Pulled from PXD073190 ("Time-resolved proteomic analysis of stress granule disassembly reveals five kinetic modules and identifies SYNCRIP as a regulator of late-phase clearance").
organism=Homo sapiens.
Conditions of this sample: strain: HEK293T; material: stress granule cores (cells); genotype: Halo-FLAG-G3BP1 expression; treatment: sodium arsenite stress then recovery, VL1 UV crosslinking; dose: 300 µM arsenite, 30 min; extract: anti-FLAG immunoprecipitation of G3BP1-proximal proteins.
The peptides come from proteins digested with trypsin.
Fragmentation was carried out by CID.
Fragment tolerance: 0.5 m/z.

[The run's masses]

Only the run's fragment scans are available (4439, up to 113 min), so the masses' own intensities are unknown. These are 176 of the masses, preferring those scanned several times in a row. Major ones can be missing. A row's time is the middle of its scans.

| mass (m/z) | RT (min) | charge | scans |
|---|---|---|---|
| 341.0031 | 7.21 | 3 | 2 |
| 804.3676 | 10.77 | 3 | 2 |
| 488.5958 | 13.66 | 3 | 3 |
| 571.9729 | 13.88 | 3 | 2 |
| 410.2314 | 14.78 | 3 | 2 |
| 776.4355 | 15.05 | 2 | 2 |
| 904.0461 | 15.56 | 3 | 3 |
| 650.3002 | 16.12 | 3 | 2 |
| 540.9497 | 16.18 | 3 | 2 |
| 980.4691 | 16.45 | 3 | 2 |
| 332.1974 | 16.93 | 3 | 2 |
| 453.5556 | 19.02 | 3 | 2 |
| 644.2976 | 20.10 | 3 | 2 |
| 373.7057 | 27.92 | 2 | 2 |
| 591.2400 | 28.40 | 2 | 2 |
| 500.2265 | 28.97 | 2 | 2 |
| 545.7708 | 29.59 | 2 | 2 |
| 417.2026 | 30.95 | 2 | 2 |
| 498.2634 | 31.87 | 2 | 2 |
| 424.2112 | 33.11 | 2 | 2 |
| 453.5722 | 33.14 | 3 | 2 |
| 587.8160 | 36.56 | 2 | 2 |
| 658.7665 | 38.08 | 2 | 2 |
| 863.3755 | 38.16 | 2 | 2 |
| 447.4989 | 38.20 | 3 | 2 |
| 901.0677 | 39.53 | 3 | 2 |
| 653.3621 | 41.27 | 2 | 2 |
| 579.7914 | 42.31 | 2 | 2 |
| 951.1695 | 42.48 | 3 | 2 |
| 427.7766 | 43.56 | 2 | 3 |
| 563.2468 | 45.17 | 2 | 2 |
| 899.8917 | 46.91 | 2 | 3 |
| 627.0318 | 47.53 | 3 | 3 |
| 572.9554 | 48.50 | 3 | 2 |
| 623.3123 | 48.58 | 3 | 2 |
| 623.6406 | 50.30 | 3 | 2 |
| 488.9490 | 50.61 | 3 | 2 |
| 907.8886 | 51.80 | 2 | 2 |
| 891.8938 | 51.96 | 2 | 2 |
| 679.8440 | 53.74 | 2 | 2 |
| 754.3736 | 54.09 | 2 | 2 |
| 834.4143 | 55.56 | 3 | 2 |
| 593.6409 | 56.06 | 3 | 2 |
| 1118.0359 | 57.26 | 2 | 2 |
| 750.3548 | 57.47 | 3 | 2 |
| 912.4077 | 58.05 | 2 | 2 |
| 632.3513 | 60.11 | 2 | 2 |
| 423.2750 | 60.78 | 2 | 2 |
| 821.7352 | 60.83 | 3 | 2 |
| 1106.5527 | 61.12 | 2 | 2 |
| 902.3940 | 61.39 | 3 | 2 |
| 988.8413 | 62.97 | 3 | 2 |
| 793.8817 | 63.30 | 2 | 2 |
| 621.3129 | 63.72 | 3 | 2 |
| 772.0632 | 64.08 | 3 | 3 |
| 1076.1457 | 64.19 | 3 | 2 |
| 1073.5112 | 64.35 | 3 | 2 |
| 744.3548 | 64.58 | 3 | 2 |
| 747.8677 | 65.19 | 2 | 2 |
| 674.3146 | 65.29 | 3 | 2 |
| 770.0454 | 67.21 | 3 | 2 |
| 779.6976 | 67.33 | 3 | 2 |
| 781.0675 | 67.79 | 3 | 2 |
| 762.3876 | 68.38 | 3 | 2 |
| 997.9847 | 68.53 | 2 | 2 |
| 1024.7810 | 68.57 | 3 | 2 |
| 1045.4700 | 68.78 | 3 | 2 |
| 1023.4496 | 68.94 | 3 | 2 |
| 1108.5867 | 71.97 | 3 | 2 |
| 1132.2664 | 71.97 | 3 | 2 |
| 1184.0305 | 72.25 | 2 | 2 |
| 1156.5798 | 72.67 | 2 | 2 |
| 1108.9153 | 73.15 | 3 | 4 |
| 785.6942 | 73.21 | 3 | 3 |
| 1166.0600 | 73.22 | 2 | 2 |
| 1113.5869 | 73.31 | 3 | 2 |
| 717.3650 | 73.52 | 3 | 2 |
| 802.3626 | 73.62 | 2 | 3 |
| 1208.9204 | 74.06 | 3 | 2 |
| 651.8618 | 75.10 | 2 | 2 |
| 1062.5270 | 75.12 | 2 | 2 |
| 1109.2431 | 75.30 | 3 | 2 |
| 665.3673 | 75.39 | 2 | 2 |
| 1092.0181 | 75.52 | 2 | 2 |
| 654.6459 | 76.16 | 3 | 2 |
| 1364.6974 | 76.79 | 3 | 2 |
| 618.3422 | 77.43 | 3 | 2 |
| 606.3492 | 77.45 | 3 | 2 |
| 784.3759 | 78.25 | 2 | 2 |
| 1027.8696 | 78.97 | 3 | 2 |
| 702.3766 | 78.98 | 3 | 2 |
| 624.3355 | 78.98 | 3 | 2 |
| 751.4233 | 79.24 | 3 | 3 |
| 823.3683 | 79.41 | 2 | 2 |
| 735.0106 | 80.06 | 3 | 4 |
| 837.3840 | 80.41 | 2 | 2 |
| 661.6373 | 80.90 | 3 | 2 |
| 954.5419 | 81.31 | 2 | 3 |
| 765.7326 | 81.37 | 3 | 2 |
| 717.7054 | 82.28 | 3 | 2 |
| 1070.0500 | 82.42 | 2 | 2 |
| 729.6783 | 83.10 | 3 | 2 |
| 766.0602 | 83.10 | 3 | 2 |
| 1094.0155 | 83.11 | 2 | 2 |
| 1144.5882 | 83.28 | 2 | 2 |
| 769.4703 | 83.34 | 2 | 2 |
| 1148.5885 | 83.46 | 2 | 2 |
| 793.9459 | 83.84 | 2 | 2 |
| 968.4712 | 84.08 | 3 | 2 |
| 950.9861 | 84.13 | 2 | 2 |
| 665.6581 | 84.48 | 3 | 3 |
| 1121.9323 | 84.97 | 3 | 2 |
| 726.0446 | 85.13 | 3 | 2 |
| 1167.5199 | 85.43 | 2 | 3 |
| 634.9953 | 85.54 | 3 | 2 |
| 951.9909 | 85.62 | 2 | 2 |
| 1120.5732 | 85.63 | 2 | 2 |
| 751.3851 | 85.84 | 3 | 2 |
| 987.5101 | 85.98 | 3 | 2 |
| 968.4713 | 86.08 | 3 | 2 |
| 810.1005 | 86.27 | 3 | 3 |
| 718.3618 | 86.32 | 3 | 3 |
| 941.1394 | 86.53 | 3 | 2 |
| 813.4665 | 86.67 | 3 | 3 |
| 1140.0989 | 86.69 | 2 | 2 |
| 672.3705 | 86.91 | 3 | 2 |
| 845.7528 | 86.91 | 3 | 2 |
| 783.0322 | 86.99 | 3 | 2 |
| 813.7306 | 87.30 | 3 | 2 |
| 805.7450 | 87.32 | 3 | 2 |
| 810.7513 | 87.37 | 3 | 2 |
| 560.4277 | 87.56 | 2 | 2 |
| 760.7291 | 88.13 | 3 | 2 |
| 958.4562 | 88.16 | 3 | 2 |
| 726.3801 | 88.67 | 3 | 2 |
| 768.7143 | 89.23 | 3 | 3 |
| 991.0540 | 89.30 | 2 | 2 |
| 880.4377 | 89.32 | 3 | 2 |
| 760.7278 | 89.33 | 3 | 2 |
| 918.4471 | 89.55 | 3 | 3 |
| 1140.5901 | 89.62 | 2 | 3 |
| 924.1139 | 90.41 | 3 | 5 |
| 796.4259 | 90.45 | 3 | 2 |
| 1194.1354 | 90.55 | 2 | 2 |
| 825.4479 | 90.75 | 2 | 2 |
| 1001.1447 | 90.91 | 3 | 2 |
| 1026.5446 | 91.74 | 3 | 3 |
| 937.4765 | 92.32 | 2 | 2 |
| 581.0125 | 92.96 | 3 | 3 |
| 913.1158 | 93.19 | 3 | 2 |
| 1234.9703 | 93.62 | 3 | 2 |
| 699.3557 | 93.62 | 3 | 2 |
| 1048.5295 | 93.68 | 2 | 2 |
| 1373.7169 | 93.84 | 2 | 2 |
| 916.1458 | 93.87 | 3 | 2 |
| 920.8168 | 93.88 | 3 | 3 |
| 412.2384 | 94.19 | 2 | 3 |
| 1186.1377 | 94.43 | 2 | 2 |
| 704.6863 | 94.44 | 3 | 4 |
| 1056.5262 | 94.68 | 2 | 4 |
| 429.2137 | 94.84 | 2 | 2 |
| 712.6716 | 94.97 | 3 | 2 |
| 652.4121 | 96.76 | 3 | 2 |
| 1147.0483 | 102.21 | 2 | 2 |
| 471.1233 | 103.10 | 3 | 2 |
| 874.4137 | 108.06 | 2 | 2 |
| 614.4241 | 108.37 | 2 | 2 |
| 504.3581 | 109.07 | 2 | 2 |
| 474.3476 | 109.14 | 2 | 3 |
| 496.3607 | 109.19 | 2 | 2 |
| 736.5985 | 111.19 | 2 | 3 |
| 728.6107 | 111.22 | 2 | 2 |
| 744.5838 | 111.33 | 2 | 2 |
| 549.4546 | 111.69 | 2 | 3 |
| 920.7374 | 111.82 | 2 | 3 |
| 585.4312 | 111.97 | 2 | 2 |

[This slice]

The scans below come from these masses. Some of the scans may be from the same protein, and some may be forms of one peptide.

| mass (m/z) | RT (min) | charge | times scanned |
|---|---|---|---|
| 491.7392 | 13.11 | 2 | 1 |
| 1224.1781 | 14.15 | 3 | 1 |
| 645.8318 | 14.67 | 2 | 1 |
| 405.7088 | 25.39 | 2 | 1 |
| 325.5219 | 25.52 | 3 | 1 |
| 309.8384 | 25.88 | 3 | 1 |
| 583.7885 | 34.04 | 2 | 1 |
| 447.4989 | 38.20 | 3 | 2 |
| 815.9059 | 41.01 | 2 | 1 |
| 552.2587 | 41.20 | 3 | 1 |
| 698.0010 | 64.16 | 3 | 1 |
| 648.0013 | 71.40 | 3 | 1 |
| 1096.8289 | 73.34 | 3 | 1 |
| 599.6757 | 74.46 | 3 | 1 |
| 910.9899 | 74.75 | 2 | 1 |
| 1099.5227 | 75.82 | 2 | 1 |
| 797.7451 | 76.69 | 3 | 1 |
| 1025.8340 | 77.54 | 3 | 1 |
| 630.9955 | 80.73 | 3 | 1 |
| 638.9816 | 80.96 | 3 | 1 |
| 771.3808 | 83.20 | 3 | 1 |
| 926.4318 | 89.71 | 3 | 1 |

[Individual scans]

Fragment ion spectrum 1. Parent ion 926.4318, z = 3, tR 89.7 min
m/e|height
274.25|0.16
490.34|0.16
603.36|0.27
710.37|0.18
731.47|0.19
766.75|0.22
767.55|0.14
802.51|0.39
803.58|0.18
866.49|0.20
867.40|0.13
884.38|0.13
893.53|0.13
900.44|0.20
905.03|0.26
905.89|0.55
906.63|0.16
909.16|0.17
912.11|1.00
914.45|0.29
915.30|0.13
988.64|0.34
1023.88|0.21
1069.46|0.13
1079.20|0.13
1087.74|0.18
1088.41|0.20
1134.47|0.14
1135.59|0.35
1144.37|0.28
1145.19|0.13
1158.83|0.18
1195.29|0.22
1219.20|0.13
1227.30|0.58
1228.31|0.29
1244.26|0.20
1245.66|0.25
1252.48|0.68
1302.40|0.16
Likeliest peptide: YC(+57.02)GQLQM(+15.99)IQEQISNLEAQITDVR plus an aluminium ion in place of three protons (+23.958 Da), site not determined
Probability correct: 0.40
Other possibilities: something else (prob. 0.60)
From: Keratin, type I cytoskeletal 9 (KRT9, P35527) (or a close relative), a common contaminant, if the peptide is right
Annotation:
b21++	1252.48
y7	802.51
b16++	988.64
y5	603.36
y11	1245.66
b12++	766.75
b20++	1195.29
b17++	1023.88
b18++	1088.41
y6	731.47
b11++	710.37
y7 iso1	803.58
y4	490.34
b22++	1302.40
y2	274.25
y15++	884.38

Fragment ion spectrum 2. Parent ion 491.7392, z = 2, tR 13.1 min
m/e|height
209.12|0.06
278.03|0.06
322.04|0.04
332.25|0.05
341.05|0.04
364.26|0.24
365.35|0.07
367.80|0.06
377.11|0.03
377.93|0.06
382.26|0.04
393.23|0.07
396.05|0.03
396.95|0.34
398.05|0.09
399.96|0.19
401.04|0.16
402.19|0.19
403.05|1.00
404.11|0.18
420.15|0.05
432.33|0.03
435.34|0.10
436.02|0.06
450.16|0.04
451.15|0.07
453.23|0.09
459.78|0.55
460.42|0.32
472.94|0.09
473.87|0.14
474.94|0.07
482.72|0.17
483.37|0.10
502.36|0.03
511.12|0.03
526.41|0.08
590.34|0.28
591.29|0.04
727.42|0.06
Likeliest peptide: IAAHHMM(+15.99)R
Probability correct: 0.75
Other possibilities: IAAHHM(+15.99)MR (prob. 0.25)
Positional isomers that this scan does not fully resolve.
From: CCR4-NOT transcription complex subunit 1 (CNOT1, A5YKK6)
Annotation under the best match:
y4	590.34
y5++	364.26
y6++	399.96
parent-H2O++	482.72
y7++ or y3-H2O	435.34
y3	453.23
b4	393.23
y5	727.42
y4 iso1	591.29
a5	502.36

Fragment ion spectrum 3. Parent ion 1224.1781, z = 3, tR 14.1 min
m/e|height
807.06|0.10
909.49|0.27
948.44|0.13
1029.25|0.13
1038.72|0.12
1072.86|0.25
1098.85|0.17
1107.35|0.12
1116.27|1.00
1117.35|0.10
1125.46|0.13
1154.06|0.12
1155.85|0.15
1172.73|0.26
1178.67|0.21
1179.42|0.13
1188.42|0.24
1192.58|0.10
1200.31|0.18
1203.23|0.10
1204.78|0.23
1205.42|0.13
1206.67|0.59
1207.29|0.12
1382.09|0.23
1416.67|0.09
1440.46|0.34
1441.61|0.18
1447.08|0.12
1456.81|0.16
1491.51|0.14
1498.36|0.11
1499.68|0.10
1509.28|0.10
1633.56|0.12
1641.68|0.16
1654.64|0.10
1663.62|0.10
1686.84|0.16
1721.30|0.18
Likeliest peptide: HGSTSGQSSSSGQHDSSSGQSSSYGQHESASHHASGR
Probability correct: 0.60
Other possibilities: something else (prob. 0.40)
From: Hornerin (HRNR, Q86YZ3), a common contaminant, if the peptide is right
Annotation:
y22++	1116.27
b15	1440.46
y9	909.49
y21++	1072.86
b13	1188.42
y36+++	1178.67
b15 iso1	1441.61
b24++	1155.85
y20++	1029.25
y30-H2O++ or a16	1499.68

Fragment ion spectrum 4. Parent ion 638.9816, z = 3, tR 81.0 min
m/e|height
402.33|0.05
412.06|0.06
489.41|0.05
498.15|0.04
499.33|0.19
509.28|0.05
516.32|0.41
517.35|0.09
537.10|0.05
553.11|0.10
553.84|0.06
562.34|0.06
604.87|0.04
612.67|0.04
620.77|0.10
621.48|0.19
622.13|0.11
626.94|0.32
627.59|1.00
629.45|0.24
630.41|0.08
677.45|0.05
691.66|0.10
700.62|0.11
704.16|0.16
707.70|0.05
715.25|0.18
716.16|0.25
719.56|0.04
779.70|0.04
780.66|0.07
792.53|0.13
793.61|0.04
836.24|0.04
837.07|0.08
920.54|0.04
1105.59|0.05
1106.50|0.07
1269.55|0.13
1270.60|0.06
Likeliest peptide: QNLEPLFEQYINNLR + an aluminium ion in place of three protons (+23.958 Da) (site open)
Probability correct: 0.90
From: Keratin, type II cytoskeletal 5 (KRT5, P13647) (or a close relative), a common contaminant
Annotation:
y4	516.32
y5	629.45
y4-NH3	499.33
y11++	704.16
y6	792.53
b10-NH3	1269.55
b11++	700.62
b11-H2O++	691.66
y4 iso1	517.35
y13++	837.07
y5 iso1	630.41
b9-NH3	1106.50
y12++	780.66
b10-NH3 iso1	1270.60
b9++	562.34
b8-H2O++	489.41
b4	509.28
y3	402.33
b9-H2O	1105.59
y6 iso1	793.61
y7	920.54
b6	719.56

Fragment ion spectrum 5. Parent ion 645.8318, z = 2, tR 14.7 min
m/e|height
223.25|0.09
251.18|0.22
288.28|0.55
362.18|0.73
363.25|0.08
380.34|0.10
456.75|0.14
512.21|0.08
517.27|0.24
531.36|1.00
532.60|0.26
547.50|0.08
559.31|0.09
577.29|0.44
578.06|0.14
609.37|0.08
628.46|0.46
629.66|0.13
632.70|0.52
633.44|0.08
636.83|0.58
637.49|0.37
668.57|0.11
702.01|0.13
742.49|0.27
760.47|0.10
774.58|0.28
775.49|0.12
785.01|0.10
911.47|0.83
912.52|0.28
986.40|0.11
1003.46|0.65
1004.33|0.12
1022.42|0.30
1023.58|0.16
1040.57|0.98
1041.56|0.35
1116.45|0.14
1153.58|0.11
Likeliest peptide: HLEHKDNELR
Probability correct: 0.99
From: Structural maintenance of chromosomes protein 5 (SMC5, Q8IY18)
Annotation:
y4	531.36
y8	1040.57
y7	911.47
b3-H2O	362.18
b8	1003.46
parent-H2O++	636.83
y2	288.28
y9++	577.29
y8 iso1	1041.56
y7 iso1	912.52
y6	774.58
b4	517.27
b2	251.18
b9	1116.45
y6 iso1	775.49
b8 iso1	1004.33
b8-NH3	986.40
y9	1153.58
b3	380.34
b6	760.47
a2	223.25
b3-H2O iso1	363.25

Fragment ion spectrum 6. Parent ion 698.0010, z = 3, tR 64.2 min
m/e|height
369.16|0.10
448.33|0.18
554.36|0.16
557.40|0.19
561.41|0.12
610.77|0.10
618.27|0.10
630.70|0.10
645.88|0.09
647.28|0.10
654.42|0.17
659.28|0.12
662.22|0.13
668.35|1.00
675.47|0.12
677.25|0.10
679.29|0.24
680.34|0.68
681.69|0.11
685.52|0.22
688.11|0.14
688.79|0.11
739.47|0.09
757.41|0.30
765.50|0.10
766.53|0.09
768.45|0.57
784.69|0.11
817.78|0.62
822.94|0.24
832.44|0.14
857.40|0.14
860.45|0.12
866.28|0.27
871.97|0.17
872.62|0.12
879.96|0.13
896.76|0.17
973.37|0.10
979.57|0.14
Likeliest peptide: SLDIQSLDIQC(+57.02)EELSDAR
Probability correct: 0.90
From: Ribonuclease inhibitor (RNH1, P13489)
Annotation:
y11++	668.35
y13++	768.45
b7	757.41
b14++	822.94
b5 or b10++	557.40
y4	448.33
y9++	554.36
y14++	832.44
y8	979.57
y5	561.41
b8	872.62
y10++	610.77
b7-H2O	739.47

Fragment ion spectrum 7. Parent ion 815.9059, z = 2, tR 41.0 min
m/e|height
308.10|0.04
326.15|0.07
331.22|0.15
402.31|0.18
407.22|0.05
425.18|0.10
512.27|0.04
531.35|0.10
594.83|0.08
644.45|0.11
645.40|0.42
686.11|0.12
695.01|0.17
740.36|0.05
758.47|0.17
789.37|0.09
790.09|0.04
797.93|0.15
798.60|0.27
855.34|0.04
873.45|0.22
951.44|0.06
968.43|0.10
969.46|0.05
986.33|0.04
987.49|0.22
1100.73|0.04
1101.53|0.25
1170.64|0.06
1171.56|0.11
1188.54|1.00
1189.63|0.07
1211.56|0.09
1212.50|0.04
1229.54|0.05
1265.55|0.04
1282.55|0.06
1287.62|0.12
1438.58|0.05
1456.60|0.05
Likeliest peptide: ELTVSNNDINEAGVR
Probability correct: 0.99
From: Ribonuclease inhibitor (RNH1, P13489)
Annotation:
y11	1188.54
y6	645.40
y10	1101.53
y9	987.49
y8 or b8	873.45
y4	402.31
y13++	695.01
y7	758.47
y3	331.22
y13-H2O++	686.11
y12	1287.62
y11-NH3	1171.56
b6	644.45
b4-H2O	425.18
y5	531.35
b9-H2O	968.43
b11-H2O	1211.56
y11++	594.83
b3-H2O	326.15
y11 iso1	1189.63
b12-H2O	1282.55
y11-H2O	1170.64
b14-H2O	1438.58
b14	1456.60
b11	1229.54
b5-H2O	512.27
b10	1100.73

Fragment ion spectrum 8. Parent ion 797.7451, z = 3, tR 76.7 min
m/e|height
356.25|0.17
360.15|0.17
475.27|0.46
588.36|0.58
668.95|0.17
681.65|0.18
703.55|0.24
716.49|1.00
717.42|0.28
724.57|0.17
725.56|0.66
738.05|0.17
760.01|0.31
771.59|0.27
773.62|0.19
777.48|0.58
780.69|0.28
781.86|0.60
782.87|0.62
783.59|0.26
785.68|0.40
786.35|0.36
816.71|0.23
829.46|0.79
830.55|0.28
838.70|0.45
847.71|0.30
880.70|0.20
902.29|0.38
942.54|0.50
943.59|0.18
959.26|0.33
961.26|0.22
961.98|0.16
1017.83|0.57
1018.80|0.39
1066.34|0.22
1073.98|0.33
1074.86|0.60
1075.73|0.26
Likeliest peptide: NQILNLTTDNANILLQIDNAR, carrying an aluminium ion in place of three protons (+23.958 Da) at an undetermined site
Probability correct: 0.40
Other possibilities: something else (prob. 0.60)
From: Keratin, type I cytoskeletal 10 (KRT10, P13645) (or a close relative), a common contaminant, if the peptide is right
Annotation:
y6	716.49
y7	829.46
b13++	725.56
b14++	781.86
y19++	1074.86
y5	588.36
y8	942.54
y4	475.27
b15++	838.70
b19++	1073.98
b17++	959.26
y7 iso1	830.55
y6 iso1	717.42
y19-H2O++	1066.34
y8 iso1	943.59
b3	356.25
b12++ or y12-H2O++	668.95
y3	360.15
y17++	961.98

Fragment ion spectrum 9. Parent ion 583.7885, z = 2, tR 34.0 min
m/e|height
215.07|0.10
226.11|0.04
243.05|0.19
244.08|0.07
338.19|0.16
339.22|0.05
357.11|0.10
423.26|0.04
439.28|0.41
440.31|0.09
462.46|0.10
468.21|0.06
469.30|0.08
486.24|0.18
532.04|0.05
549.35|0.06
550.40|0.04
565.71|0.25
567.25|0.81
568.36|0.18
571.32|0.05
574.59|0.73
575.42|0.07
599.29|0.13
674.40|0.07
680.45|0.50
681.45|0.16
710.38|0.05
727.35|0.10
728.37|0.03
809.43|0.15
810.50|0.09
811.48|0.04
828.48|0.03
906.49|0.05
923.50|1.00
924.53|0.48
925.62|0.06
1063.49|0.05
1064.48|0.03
Likeliest peptide: LDKELDDYR
Probability correct: 0.99
From: Occludin (OCLN, Q16625)
Annotation:
parent-H2O++	574.59
b4	486.24
y2	338.19
b5	599.29
b3	357.11
b4-NH3	469.30
b4-H2O	468.21
a5	571.32

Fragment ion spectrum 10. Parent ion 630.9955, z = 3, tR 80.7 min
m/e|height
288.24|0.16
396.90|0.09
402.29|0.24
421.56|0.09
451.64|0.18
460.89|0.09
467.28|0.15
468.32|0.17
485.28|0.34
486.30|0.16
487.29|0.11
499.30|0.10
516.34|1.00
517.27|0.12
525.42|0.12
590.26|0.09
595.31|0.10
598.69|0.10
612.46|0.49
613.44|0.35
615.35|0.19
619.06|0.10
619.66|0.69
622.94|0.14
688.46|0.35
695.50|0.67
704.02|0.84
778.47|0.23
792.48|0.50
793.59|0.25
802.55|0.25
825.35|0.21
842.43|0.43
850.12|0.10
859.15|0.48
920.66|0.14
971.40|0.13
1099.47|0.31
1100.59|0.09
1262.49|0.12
Compared with scan 4, the neutral mass is about 23.96 Da lighter. Recurring here: scan 4's y3, y4, y6, y7 and y11++. Shifted by that mass, divided by the ion's charge: scan 4's b4 to 485.28, b6 to 695.50, b11++ to 688.46, y13++ to 825.35.
Likeliest peptide: QNLEPLFEQYINNLR
Probability correct: 0.99
From: Keratin, type II cytoskeletal 5 (KRT5, P13647) (or a close relative), a common contaminant
Annotation:
y4	516.34
y11++	704.02
b6	695.50
y6	792.48
b14++	859.15
b7	842.43
b11++	688.46
b4	485.28
b9	1099.47
y6 iso1	793.59
b13++	802.55
y3	402.29
y13++	825.35
b4-NH3	468.32
y2	288.24
b4-H2O	467.28
y7	920.66
b10-H2O++	622.94
b8	971.40
y4 iso1	517.27
y8++	525.42
b14-H2O++	850.12
y4-NH3	499.30
y9++	598.69
y7++	460.89
y6++	396.90
b9 iso1	1100.59

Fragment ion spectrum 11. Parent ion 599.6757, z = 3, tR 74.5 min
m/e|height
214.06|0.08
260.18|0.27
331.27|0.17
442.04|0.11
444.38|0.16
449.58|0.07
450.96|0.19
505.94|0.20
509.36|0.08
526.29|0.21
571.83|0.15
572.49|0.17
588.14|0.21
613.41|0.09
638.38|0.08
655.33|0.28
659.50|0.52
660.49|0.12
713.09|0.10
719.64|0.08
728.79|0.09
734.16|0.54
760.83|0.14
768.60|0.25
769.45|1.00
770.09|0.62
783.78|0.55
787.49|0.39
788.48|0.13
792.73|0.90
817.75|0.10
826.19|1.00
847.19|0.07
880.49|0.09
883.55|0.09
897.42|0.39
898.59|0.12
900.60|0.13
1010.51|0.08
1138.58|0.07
Likeliest peptide: NVQALEIELQSQLALK
Probability correct: 0.99
From: Keratin, type I cytoskeletal 10 (KRT10, P13645) (or a close relative), a common contaminant
Annotation:
b15++	826.19
b14++	769.45
y14++	792.73
b13++	734.16
y6	659.50
y7	787.49
b8	897.42
b6	655.33
y2	260.18
b7	768.60
b5	526.29
b9++	505.94
y8++	450.96
y3	331.27
y5	572.49
y4	444.38
y10++	571.83
y8	900.60
y7 iso1	788.48
y6 iso1	660.49
b8 iso1	898.59
y8-H2O++	442.04
y13++	728.79
y8-NH3	883.55
b11++	613.41
b8-NH3	880.49
b2	214.06
y13-H2O++	719.64
b5-NH3	509.36
b9	1010.51
b6-NH3	638.38
b10	1138.58
b8++	449.58

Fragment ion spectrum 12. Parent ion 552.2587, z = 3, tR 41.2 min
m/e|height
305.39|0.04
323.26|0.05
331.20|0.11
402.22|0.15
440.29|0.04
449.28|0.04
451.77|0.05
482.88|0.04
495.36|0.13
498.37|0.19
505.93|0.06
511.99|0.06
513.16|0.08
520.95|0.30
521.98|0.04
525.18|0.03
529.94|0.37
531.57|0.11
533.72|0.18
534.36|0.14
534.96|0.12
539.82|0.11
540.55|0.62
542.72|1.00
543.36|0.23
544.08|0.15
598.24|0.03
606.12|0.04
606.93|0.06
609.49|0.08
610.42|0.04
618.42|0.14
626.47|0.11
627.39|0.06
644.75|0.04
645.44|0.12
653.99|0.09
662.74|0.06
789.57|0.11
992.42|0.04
Against scan 7, this peptide measures about 23.96 Da heavier. Recurring here: that scan's y3, y4 and y6. Shifted by that mass, divided by the ion's charge: scan 7's y11++ to 606.93.
Likeliest peptide: ELTVSNNDINEAGVR and an aluminium ion in place of three protons (+23.958 Da), position not fixed by the fragments
Probability correct: 0.90
From: Ribonuclease inhibitor (RNH1, P13489)
Annotation:
b5	529.94
y4	402.22
b11-H2O++	618.42
y6	645.44
y3	331.20
b12-H2O++	653.99
y5-H2O or b5-NH3	513.16
y11++	606.93
b12++	662.74
b9-H2O	992.42

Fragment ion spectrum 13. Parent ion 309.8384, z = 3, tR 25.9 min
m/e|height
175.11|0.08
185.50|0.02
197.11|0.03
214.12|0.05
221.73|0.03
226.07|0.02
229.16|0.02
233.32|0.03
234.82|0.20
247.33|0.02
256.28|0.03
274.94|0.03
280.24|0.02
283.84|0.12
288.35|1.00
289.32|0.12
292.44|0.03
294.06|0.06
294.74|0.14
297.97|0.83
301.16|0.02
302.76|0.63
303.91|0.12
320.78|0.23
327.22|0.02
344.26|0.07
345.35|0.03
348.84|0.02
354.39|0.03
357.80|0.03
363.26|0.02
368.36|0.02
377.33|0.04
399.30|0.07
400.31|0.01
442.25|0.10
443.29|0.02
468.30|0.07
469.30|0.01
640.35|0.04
Likeliest peptide: EQRPELR
Probability correct: 0.90
From: G protein-regulated inducer of neurite outgrowth 2 (GPRIN2, O60269)
Annotation:
y2	288.35
b5++	320.78
y1	175.11
y3-H2O	399.30
b6++	377.33
b5	640.35
b4++	256.28
y3-H2O iso1	400.31

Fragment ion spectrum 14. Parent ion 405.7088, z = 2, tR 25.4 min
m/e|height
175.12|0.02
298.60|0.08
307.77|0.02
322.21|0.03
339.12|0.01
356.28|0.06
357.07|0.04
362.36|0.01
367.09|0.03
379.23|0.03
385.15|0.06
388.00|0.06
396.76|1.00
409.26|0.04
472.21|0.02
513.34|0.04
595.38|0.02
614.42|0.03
Likeliest peptide: QSSVSFR
Probability correct: 0.80
Other possibilities: something else (prob. 0.20)
From: Keratin, type II cytoskeletal 5 (KRT5, P13647) (or a close relative), a common contaminant, if the peptide is right
Annotation:
parent-H2O++	396.76
b4-NH3	385.15
y3	409.26
y2	322.21
y1	175.12
b5-NH3	472.21

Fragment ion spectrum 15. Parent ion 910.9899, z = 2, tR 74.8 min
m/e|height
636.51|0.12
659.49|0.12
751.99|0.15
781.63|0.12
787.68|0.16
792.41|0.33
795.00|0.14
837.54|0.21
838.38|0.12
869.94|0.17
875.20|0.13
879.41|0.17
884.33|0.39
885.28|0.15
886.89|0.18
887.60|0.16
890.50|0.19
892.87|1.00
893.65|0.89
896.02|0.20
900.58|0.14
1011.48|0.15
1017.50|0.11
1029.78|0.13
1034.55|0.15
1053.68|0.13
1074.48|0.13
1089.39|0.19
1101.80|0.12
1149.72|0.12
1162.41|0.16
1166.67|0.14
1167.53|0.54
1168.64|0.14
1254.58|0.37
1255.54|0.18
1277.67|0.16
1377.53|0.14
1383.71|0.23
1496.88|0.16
Likeliest peptide: NVQALEIELQSQLALK + an aluminium ion in place of three protons (+23.958 Da) (site open)
Probability correct: 0.40
Other possibilities: something else (prob. 0.60)
From: Keratin, type I cytoskeletal 10 (KRT10, P13645) (or a close relative), a common contaminant, if the peptide is right
Annotation:
b7	792.41
y11-H2O	1277.67
y7	787.68
b10	1162.41
b9	1034.55
b12	1377.53
y8	900.58
y9	1029.78
y6	659.49
b9-NH3	1017.50

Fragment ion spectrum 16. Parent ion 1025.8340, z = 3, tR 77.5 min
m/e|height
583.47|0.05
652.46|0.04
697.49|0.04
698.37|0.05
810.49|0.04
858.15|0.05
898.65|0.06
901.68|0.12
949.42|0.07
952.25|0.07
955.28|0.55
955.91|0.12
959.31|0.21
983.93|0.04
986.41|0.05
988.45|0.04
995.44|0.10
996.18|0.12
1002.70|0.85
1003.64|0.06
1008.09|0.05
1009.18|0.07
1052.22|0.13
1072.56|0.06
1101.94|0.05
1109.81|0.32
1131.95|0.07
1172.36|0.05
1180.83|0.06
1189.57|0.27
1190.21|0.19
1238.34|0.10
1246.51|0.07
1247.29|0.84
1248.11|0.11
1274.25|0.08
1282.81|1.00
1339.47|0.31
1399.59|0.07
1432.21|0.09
Likeliest peptide: VLWLADC(+57.02)DVSDSSC(+71.04)SSLAATLLANHSLR
Probability correct: 0.35
Other possibilities: something else (prob. 0.65)
From: Ribonuclease inhibitor (RNH1, P13489), if the peptide is right
Annotation:
y24++ or b24++	1282.81
y19++	1002.70
y23++	1247.29
y21++	1109.81
y25++	1339.47
y22++	1189.57
y18++	959.31
b22++	1190.21
y20++	1052.22
y17++	901.68
b17++	955.91
y23-H2O++	1238.34
y26++	1432.21
b9	1072.56
b5	583.47
y16++	858.15
b6	698.37
y6	697.49
y7	810.49

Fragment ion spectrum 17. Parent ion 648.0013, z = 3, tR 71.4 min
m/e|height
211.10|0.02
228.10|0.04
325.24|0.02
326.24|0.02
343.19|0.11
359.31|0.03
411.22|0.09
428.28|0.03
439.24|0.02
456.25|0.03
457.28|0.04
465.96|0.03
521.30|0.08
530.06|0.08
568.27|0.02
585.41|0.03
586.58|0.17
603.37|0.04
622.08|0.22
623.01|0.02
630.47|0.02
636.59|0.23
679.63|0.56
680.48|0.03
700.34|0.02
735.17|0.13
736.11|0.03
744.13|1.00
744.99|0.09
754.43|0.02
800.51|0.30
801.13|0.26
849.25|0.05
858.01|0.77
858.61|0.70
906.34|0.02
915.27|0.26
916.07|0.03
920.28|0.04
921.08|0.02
Likeliest peptide: LNDLEDALQQAKEDLAR
Probability correct: 0.99
From: Keratin, type II cytoskeletal 1 (KRT1, P04264) (or a close relative), a common contaminant
Annotation:
y13++	744.13
y15++	858.01
y12++	679.63
y14++	800.51
y16++	915.27
y11++	622.08
y10++	586.58
b13++ or y13-H2O++	735.17
b3	343.19
y9++	530.06
y5	603.37
y3	359.31
y8++	465.96
a4	428.28
b4-NH3	439.24
b3-H2O	325.24
b5-NH3	568.27
b6	700.34

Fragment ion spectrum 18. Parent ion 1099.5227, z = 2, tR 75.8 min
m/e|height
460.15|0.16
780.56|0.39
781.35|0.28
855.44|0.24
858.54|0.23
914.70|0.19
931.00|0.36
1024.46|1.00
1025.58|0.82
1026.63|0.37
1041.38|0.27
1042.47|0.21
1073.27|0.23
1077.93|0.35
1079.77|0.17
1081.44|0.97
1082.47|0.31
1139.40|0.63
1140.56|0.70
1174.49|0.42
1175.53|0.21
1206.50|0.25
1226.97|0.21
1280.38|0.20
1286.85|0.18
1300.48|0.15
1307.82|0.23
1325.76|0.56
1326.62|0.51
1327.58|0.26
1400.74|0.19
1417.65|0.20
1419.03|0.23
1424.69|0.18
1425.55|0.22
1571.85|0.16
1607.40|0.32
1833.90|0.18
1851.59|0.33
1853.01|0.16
Likeliest peptide: LTVIAEN(+0.98)MWDPFSTTQTSR
Probability correct: 0.85
Other possibilities: something else (prob. 0.15)
From: PAX3- and PAX7-binding protein 1 (PAXBP1, Q9Y5B6)
Annotation:
y9	1024.46
y9 iso1	1025.58
y10	1139.40
y11	1325.76
y11 iso1	1326.62
b10	1174.49
y7	780.56
b9-H2O	1041.38
b8-H2O	855.44
b10 iso1	1175.53
b9-H2O iso1	1042.47
b12-H2O	1400.74
y13	1571.85

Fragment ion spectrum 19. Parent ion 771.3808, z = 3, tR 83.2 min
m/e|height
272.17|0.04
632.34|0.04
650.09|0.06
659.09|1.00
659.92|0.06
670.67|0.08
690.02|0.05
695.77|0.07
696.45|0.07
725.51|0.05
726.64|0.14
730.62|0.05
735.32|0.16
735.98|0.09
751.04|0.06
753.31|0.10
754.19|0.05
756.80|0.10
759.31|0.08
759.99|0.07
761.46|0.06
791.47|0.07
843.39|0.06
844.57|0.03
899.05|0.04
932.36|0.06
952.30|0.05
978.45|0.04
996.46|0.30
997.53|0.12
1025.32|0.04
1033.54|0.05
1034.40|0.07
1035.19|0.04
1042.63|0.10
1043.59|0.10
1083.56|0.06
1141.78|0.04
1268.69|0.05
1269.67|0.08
Likeliest peptide: LLC(+57.02)ETLLEPGC(+57.02)QLESLWVK and an aluminium ion in place of three protons (+23.958 Da), position not fixed by the fragments
Probability correct: 0.40
Other possibilities: something else (prob. 0.60)
From: Ribonuclease inhibitor (RNH1, P13489), if the peptide is right
Annotation:
y11++	659.09
b8	996.46
y12++	735.32
y12-H2O++ or y12-NH3++	726.64
b8 iso1	997.53
y17++	1043.59
b18++	1083.56
b7	843.39
y6	761.46
y5	632.34
b8-H2O	978.45
y15++	899.05
b7 iso1	844.57

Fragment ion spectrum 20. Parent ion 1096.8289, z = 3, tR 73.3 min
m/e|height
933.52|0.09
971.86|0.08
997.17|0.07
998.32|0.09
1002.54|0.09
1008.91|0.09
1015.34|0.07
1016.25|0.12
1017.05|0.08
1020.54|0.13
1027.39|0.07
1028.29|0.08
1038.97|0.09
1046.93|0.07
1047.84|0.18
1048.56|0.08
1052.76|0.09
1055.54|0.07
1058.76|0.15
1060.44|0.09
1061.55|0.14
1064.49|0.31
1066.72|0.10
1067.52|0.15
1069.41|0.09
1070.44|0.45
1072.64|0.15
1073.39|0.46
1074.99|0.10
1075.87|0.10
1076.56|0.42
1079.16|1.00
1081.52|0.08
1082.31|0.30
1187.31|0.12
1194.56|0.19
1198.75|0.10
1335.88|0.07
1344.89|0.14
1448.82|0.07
Likeliest peptide: DIENQYETQITQIEHEVSSSGQEVQSSAK plus an aluminium ion in place of three protons (+23.958 Da), site not determined
Probability correct: 0.40
Other possibilities: something else (prob. 0.60)
From: Keratin, type I cytoskeletal 9 (KRT9, P35527) (or a close relative), a common contaminant, if the peptide is right
Annotation:
y12	1194.56
b17++	1047.84
y20++	1072.64
y28+++	1058.76
y10	1020.54
y22++	1187.31
y19++	1016.25
b17-H2O++	1038.97
b16++	998.32
y10-H2O	1002.54
y9	933.52

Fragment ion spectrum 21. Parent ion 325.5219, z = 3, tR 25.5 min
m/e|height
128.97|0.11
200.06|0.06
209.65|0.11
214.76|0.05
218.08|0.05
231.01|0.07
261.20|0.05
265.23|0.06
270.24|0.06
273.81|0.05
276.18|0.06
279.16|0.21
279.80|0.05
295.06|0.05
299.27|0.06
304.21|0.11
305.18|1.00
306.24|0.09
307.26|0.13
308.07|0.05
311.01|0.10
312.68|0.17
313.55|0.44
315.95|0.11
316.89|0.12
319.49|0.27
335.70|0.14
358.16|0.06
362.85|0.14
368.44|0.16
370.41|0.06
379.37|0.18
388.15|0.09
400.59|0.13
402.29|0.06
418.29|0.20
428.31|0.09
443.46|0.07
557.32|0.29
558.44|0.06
Likeliest peptide: AKLDELSAK
Probability correct: 0.99
From: Structural maintenance of chromosomes protein 3 (SMC3, Q9UQE7)
Annotation:
y3	305.18
b5	557.32
parent-H2O+++	319.49
b5++	279.16
y4	418.29
b7++ or y7-H2O++	379.37
b6++	335.70
y4++	209.65
b4	428.31
y7++	388.15
b5 iso1	558.44
b4++	214.76
y2	218.08

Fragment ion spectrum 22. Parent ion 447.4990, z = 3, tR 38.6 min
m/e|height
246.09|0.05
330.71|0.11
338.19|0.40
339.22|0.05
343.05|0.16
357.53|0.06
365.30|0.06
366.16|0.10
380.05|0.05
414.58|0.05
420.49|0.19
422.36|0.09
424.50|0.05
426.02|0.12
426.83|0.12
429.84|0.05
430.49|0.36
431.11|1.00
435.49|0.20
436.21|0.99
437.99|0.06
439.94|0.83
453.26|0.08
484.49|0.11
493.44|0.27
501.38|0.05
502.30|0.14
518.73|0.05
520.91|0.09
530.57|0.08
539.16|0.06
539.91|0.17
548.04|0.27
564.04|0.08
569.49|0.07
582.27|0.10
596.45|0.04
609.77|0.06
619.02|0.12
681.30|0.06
Likeliest peptide: NMQDM(+15.99)VEDYR with an aluminium ion in place of three protons (+23.958 Da); the site is not settled
Probability correct: 0.90
From: Keratin, type II cytoskeletal 1 (KRT1, P04264) (or a close relative), a common contaminant
Annotation:
y2	338.19
y8++	548.04
b8-H2O++	493.44
b8++	502.30
y7++	484.49
b5++	330.71
y4	582.27
y3	453.26
y5	681.30
b2	246.09

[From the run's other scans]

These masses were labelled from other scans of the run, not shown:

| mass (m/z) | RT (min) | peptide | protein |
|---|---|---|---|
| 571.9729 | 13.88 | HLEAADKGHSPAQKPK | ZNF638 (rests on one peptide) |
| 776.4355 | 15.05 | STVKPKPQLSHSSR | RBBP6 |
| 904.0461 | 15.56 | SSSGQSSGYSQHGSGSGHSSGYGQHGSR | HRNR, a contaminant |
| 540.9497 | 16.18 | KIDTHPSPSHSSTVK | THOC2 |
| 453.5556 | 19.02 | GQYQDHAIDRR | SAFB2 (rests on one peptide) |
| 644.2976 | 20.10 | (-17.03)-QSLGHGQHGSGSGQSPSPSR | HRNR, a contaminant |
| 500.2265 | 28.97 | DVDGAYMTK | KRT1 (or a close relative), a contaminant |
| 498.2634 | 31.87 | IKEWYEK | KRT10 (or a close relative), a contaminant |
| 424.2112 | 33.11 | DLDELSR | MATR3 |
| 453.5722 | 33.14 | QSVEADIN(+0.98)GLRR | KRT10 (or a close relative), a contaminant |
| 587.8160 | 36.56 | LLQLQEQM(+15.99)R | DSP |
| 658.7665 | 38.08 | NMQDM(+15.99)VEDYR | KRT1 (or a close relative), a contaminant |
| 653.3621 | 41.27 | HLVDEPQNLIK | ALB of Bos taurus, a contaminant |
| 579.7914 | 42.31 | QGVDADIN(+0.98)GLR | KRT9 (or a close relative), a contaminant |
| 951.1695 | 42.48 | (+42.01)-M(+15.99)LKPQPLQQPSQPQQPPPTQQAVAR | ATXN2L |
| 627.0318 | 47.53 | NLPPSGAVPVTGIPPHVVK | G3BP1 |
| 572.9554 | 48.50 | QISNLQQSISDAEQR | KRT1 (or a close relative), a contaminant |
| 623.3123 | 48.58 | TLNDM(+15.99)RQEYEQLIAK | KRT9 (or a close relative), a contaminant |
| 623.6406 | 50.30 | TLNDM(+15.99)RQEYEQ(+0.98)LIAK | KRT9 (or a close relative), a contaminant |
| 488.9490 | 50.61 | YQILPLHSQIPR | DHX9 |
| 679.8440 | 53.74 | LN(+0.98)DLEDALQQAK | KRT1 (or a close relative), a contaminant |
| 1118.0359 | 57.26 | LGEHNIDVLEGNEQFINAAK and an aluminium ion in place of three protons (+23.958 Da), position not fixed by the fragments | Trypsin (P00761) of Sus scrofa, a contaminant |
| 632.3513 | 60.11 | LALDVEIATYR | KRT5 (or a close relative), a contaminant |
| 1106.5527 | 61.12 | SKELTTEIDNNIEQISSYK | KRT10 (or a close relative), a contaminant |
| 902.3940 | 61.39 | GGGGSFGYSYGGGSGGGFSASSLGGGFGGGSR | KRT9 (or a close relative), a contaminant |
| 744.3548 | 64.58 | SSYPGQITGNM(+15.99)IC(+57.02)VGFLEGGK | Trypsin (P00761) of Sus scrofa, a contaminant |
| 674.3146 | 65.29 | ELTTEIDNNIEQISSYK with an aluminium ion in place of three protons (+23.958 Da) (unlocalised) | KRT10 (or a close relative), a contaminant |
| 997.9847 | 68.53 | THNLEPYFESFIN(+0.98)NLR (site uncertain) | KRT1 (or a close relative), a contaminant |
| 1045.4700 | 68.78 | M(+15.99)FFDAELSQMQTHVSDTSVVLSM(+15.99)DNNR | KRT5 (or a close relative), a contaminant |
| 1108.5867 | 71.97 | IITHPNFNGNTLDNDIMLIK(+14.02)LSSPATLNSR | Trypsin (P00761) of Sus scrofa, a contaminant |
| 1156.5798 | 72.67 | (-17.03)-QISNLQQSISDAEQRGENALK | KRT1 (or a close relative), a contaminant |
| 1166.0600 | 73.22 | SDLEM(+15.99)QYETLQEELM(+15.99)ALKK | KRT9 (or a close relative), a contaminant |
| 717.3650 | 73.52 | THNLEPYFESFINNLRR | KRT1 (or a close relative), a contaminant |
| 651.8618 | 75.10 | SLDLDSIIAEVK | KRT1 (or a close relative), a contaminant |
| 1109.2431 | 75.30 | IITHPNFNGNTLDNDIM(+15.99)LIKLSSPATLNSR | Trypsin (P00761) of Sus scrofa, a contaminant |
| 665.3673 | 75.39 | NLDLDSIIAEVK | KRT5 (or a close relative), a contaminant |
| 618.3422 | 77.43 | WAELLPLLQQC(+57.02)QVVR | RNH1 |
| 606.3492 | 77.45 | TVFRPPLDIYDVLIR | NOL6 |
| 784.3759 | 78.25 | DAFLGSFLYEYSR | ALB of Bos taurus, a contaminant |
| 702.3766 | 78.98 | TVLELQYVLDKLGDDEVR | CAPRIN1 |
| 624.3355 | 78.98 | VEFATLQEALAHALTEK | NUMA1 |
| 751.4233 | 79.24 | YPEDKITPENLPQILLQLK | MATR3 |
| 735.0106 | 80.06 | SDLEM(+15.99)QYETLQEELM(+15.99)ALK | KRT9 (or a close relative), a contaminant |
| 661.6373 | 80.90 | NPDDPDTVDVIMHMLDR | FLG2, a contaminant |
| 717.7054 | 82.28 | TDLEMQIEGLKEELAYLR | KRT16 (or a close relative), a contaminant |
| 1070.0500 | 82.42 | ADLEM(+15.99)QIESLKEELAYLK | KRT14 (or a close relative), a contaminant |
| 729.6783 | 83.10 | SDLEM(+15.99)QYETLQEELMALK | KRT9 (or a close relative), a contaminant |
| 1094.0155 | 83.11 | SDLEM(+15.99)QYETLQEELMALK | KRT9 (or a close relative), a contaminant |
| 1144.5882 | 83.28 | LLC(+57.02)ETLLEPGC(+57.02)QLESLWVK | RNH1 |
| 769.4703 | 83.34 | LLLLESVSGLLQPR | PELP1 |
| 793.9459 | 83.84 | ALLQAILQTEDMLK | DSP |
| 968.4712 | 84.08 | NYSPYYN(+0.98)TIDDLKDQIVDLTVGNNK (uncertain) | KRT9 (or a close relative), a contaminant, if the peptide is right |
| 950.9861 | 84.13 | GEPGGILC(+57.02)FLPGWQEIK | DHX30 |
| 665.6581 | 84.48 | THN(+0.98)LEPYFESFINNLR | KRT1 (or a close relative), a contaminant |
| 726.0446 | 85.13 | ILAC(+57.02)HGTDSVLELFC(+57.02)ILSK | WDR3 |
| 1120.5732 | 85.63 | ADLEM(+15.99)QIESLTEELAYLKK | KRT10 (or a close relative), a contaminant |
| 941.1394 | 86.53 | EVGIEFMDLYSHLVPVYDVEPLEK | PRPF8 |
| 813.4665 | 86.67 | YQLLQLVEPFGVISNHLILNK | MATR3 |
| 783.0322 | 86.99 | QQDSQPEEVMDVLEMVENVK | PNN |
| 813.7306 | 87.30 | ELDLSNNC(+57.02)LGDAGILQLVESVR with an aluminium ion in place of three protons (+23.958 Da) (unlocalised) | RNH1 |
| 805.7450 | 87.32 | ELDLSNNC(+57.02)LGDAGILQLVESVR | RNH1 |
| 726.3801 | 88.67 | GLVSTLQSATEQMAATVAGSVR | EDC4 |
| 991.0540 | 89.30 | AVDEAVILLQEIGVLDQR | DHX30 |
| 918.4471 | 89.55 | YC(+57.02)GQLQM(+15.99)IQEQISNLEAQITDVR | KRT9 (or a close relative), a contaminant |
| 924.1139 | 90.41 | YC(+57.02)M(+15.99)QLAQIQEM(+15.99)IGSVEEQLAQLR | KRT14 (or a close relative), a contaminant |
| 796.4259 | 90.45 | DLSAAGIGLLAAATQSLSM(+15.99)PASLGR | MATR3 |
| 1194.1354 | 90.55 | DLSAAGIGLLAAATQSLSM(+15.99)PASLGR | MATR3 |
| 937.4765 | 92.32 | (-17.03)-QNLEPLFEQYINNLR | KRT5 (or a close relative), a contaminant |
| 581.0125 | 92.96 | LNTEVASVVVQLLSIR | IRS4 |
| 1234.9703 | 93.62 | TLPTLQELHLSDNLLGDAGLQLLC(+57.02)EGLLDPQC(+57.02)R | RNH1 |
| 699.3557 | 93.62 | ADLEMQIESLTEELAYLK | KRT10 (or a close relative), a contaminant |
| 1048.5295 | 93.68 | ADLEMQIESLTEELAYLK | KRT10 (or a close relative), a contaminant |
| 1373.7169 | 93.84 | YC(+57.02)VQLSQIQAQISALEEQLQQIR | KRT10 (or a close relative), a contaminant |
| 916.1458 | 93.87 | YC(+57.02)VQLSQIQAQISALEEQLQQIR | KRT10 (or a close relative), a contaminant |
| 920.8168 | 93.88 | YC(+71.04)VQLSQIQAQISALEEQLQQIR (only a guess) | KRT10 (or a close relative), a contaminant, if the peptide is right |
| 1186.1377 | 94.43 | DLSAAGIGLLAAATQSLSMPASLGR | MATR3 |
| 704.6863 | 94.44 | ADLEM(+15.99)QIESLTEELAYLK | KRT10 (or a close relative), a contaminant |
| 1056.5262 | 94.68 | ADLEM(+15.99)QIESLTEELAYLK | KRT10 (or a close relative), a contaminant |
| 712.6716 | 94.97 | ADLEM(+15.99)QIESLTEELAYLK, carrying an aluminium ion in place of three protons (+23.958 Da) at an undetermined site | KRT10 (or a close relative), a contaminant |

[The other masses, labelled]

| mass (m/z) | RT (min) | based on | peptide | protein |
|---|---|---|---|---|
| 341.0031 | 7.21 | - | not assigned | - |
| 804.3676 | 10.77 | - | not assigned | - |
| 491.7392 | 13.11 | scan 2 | IAAHHMM(+15.99)R (site uncertain) | CNOT1 |
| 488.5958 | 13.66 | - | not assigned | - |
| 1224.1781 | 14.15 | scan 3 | HGSTSGQSSSSGQHDSSSGQSSSYGQHESASHHASGR (uncertain) | HRNR, a contaminant, if the peptide is right |
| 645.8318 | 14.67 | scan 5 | HLEHKDNELR | SMC5 |
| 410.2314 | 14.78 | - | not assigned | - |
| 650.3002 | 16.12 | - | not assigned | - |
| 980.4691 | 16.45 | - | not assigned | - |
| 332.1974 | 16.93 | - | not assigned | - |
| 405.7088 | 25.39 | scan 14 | QSSVSFR (uncertain) | KRT5 (or a close relative), a contaminant, if the peptide is right |
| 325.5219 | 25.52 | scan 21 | AKLDELSAK | SMC3 |
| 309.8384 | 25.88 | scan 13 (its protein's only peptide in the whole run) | EQRPELR | GPRIN2 (rests on one peptide) |
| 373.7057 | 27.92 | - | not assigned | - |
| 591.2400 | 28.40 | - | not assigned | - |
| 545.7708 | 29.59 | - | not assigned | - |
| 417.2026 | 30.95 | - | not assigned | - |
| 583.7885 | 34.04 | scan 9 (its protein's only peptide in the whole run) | LDKELDDYR | OCLN (rests on one peptide) |
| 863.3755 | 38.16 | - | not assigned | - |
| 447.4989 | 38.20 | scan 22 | NMQDM(+15.99)VEDYR plus an aluminium ion in place of three protons (+23.958 Da), site not determined | KRT1 (or a close relative), a contaminant |
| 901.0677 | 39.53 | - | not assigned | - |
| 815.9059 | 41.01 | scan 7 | ELTVSNNDINEAGVR | RNH1 |
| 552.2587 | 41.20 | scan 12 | ELTVSNNDINEAGVR with an aluminium ion in place of three protons (+23.958 Da) (unlocalised) | RNH1 |
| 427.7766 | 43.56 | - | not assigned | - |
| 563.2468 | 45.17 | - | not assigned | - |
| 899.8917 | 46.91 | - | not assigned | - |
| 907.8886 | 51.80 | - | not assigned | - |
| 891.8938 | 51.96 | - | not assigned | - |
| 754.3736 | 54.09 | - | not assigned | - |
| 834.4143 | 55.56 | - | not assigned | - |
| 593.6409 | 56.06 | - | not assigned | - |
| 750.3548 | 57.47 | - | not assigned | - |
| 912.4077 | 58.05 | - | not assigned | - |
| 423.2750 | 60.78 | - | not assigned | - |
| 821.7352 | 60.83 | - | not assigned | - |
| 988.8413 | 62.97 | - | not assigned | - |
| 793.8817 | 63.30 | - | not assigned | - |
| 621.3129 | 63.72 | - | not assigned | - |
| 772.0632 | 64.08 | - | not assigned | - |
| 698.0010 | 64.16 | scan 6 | SLDIQSLDIQC(+57.02)EELSDAR | RNH1 |
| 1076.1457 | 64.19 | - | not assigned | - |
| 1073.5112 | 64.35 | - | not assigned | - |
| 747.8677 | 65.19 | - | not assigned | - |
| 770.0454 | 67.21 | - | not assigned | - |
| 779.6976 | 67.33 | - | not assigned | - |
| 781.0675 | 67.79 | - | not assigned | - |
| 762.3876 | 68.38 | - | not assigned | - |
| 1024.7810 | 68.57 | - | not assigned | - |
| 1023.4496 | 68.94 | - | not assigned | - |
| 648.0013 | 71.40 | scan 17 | LNDLEDALQQAKEDLAR | KRT1 (or a close relative), a contaminant |
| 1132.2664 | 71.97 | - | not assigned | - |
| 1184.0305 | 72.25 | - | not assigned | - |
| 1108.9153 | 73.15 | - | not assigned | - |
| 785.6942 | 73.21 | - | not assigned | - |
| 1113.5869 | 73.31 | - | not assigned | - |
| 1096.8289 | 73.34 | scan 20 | DIENQYETQITQIEHEVSSSGQEVQSSAK plus an aluminium ion in place of three protons (+23.958 Da), site not determined (only a guess) | KRT9 (or a close relative), a contaminant, if the peptide is right |
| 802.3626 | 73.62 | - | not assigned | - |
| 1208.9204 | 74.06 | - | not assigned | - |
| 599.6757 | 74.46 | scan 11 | NVQALEIELQSQLALK | KRT10 (or a close relative), a contaminant |
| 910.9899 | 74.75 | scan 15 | NVQALEIELQSQLALK plus an aluminium ion in place of three protons (+23.958 Da), site not determined (only a guess) | KRT10 (or a close relative), a contaminant, if the peptide is right |
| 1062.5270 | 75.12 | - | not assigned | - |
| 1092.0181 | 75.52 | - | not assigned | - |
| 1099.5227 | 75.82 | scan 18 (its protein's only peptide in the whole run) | LTVIAEN(+0.98)MWDPFSTTQTSR | PAXBP1 (rests on one peptide) |
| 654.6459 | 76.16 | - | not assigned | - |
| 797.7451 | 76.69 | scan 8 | NQILNLTTDNANILLQIDNAR with an aluminium ion in place of three protons (+23.958 Da) (unlocalised) (only a guess) | KRT10 (or a close relative), a contaminant, if the peptide is right |
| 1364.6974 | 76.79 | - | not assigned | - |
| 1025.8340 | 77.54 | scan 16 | VLWLADC(+57.02)DVSDSSC(+71.04)SSLAATLLANHSLR (only a guess) | RNH1, if the peptide is right |
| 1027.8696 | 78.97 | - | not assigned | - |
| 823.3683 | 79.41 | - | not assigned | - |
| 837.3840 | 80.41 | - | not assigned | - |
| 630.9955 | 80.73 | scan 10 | QNLEPLFEQYINNLR | KRT5 (or a close relative), a contaminant |
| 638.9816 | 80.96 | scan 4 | QNLEPLFEQYINNLR plus an aluminium ion in place of three protons (+23.958 Da), site not determined | KRT5 (or a close relative), a contaminant |
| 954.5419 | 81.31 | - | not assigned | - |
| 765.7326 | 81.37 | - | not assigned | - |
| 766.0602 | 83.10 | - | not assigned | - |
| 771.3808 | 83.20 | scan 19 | LLC(+57.02)ETLLEPGC(+57.02)QLESLWVK with an aluminium ion in place of three protons (+23.958 Da); the site is not settled (only a guess) | RNH1, if the peptide is right |
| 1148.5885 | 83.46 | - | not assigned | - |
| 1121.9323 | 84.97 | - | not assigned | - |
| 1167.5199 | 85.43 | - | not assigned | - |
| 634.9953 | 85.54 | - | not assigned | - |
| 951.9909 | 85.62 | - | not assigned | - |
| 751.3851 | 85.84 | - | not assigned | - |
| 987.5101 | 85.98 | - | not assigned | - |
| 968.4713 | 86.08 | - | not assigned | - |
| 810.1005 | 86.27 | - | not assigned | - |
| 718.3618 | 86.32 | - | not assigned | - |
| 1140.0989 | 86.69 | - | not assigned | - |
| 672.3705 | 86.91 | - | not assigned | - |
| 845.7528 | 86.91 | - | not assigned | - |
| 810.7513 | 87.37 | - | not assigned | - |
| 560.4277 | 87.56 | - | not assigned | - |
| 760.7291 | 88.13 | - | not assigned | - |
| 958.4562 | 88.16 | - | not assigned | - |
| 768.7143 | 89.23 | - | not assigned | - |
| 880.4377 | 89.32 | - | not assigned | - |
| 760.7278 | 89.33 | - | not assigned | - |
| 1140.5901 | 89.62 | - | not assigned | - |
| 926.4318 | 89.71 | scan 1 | YC(+57.02)GQLQM(+15.99)IQEQISNLEAQITDVR + an aluminium ion in place of three protons (+23.958 Da) (site open) (only a guess) | KRT9 (or a close relative), a contaminant, if the peptide is right |
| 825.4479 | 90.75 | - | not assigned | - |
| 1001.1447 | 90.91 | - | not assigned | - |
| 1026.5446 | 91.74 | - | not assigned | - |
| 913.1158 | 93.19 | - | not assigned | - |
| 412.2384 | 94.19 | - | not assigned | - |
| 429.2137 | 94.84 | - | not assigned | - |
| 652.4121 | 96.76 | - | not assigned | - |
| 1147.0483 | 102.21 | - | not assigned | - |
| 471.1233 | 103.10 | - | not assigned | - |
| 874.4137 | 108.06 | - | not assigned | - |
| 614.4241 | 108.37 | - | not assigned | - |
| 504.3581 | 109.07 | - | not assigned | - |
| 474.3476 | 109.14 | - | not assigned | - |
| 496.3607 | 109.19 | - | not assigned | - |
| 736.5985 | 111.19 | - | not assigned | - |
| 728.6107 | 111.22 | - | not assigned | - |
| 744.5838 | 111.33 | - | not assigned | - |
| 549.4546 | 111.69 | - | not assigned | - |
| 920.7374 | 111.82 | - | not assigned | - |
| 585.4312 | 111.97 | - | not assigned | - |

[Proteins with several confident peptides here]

- Scans 6, 7 and 12: 2 peptides of Ribonuclease inhibitor (RNH1, P13489). These scans cover residues 2-19 and 174-188 of its 461 residues. Scans 16 and 19 may belong here too.
- Scans 17 and 22: 2 peptides of Keratin, type II cytoskeletal 1 (KRT1, P04264), a common contaminant. These scans cover residues 258-267 and 444-460 of its 644 residues.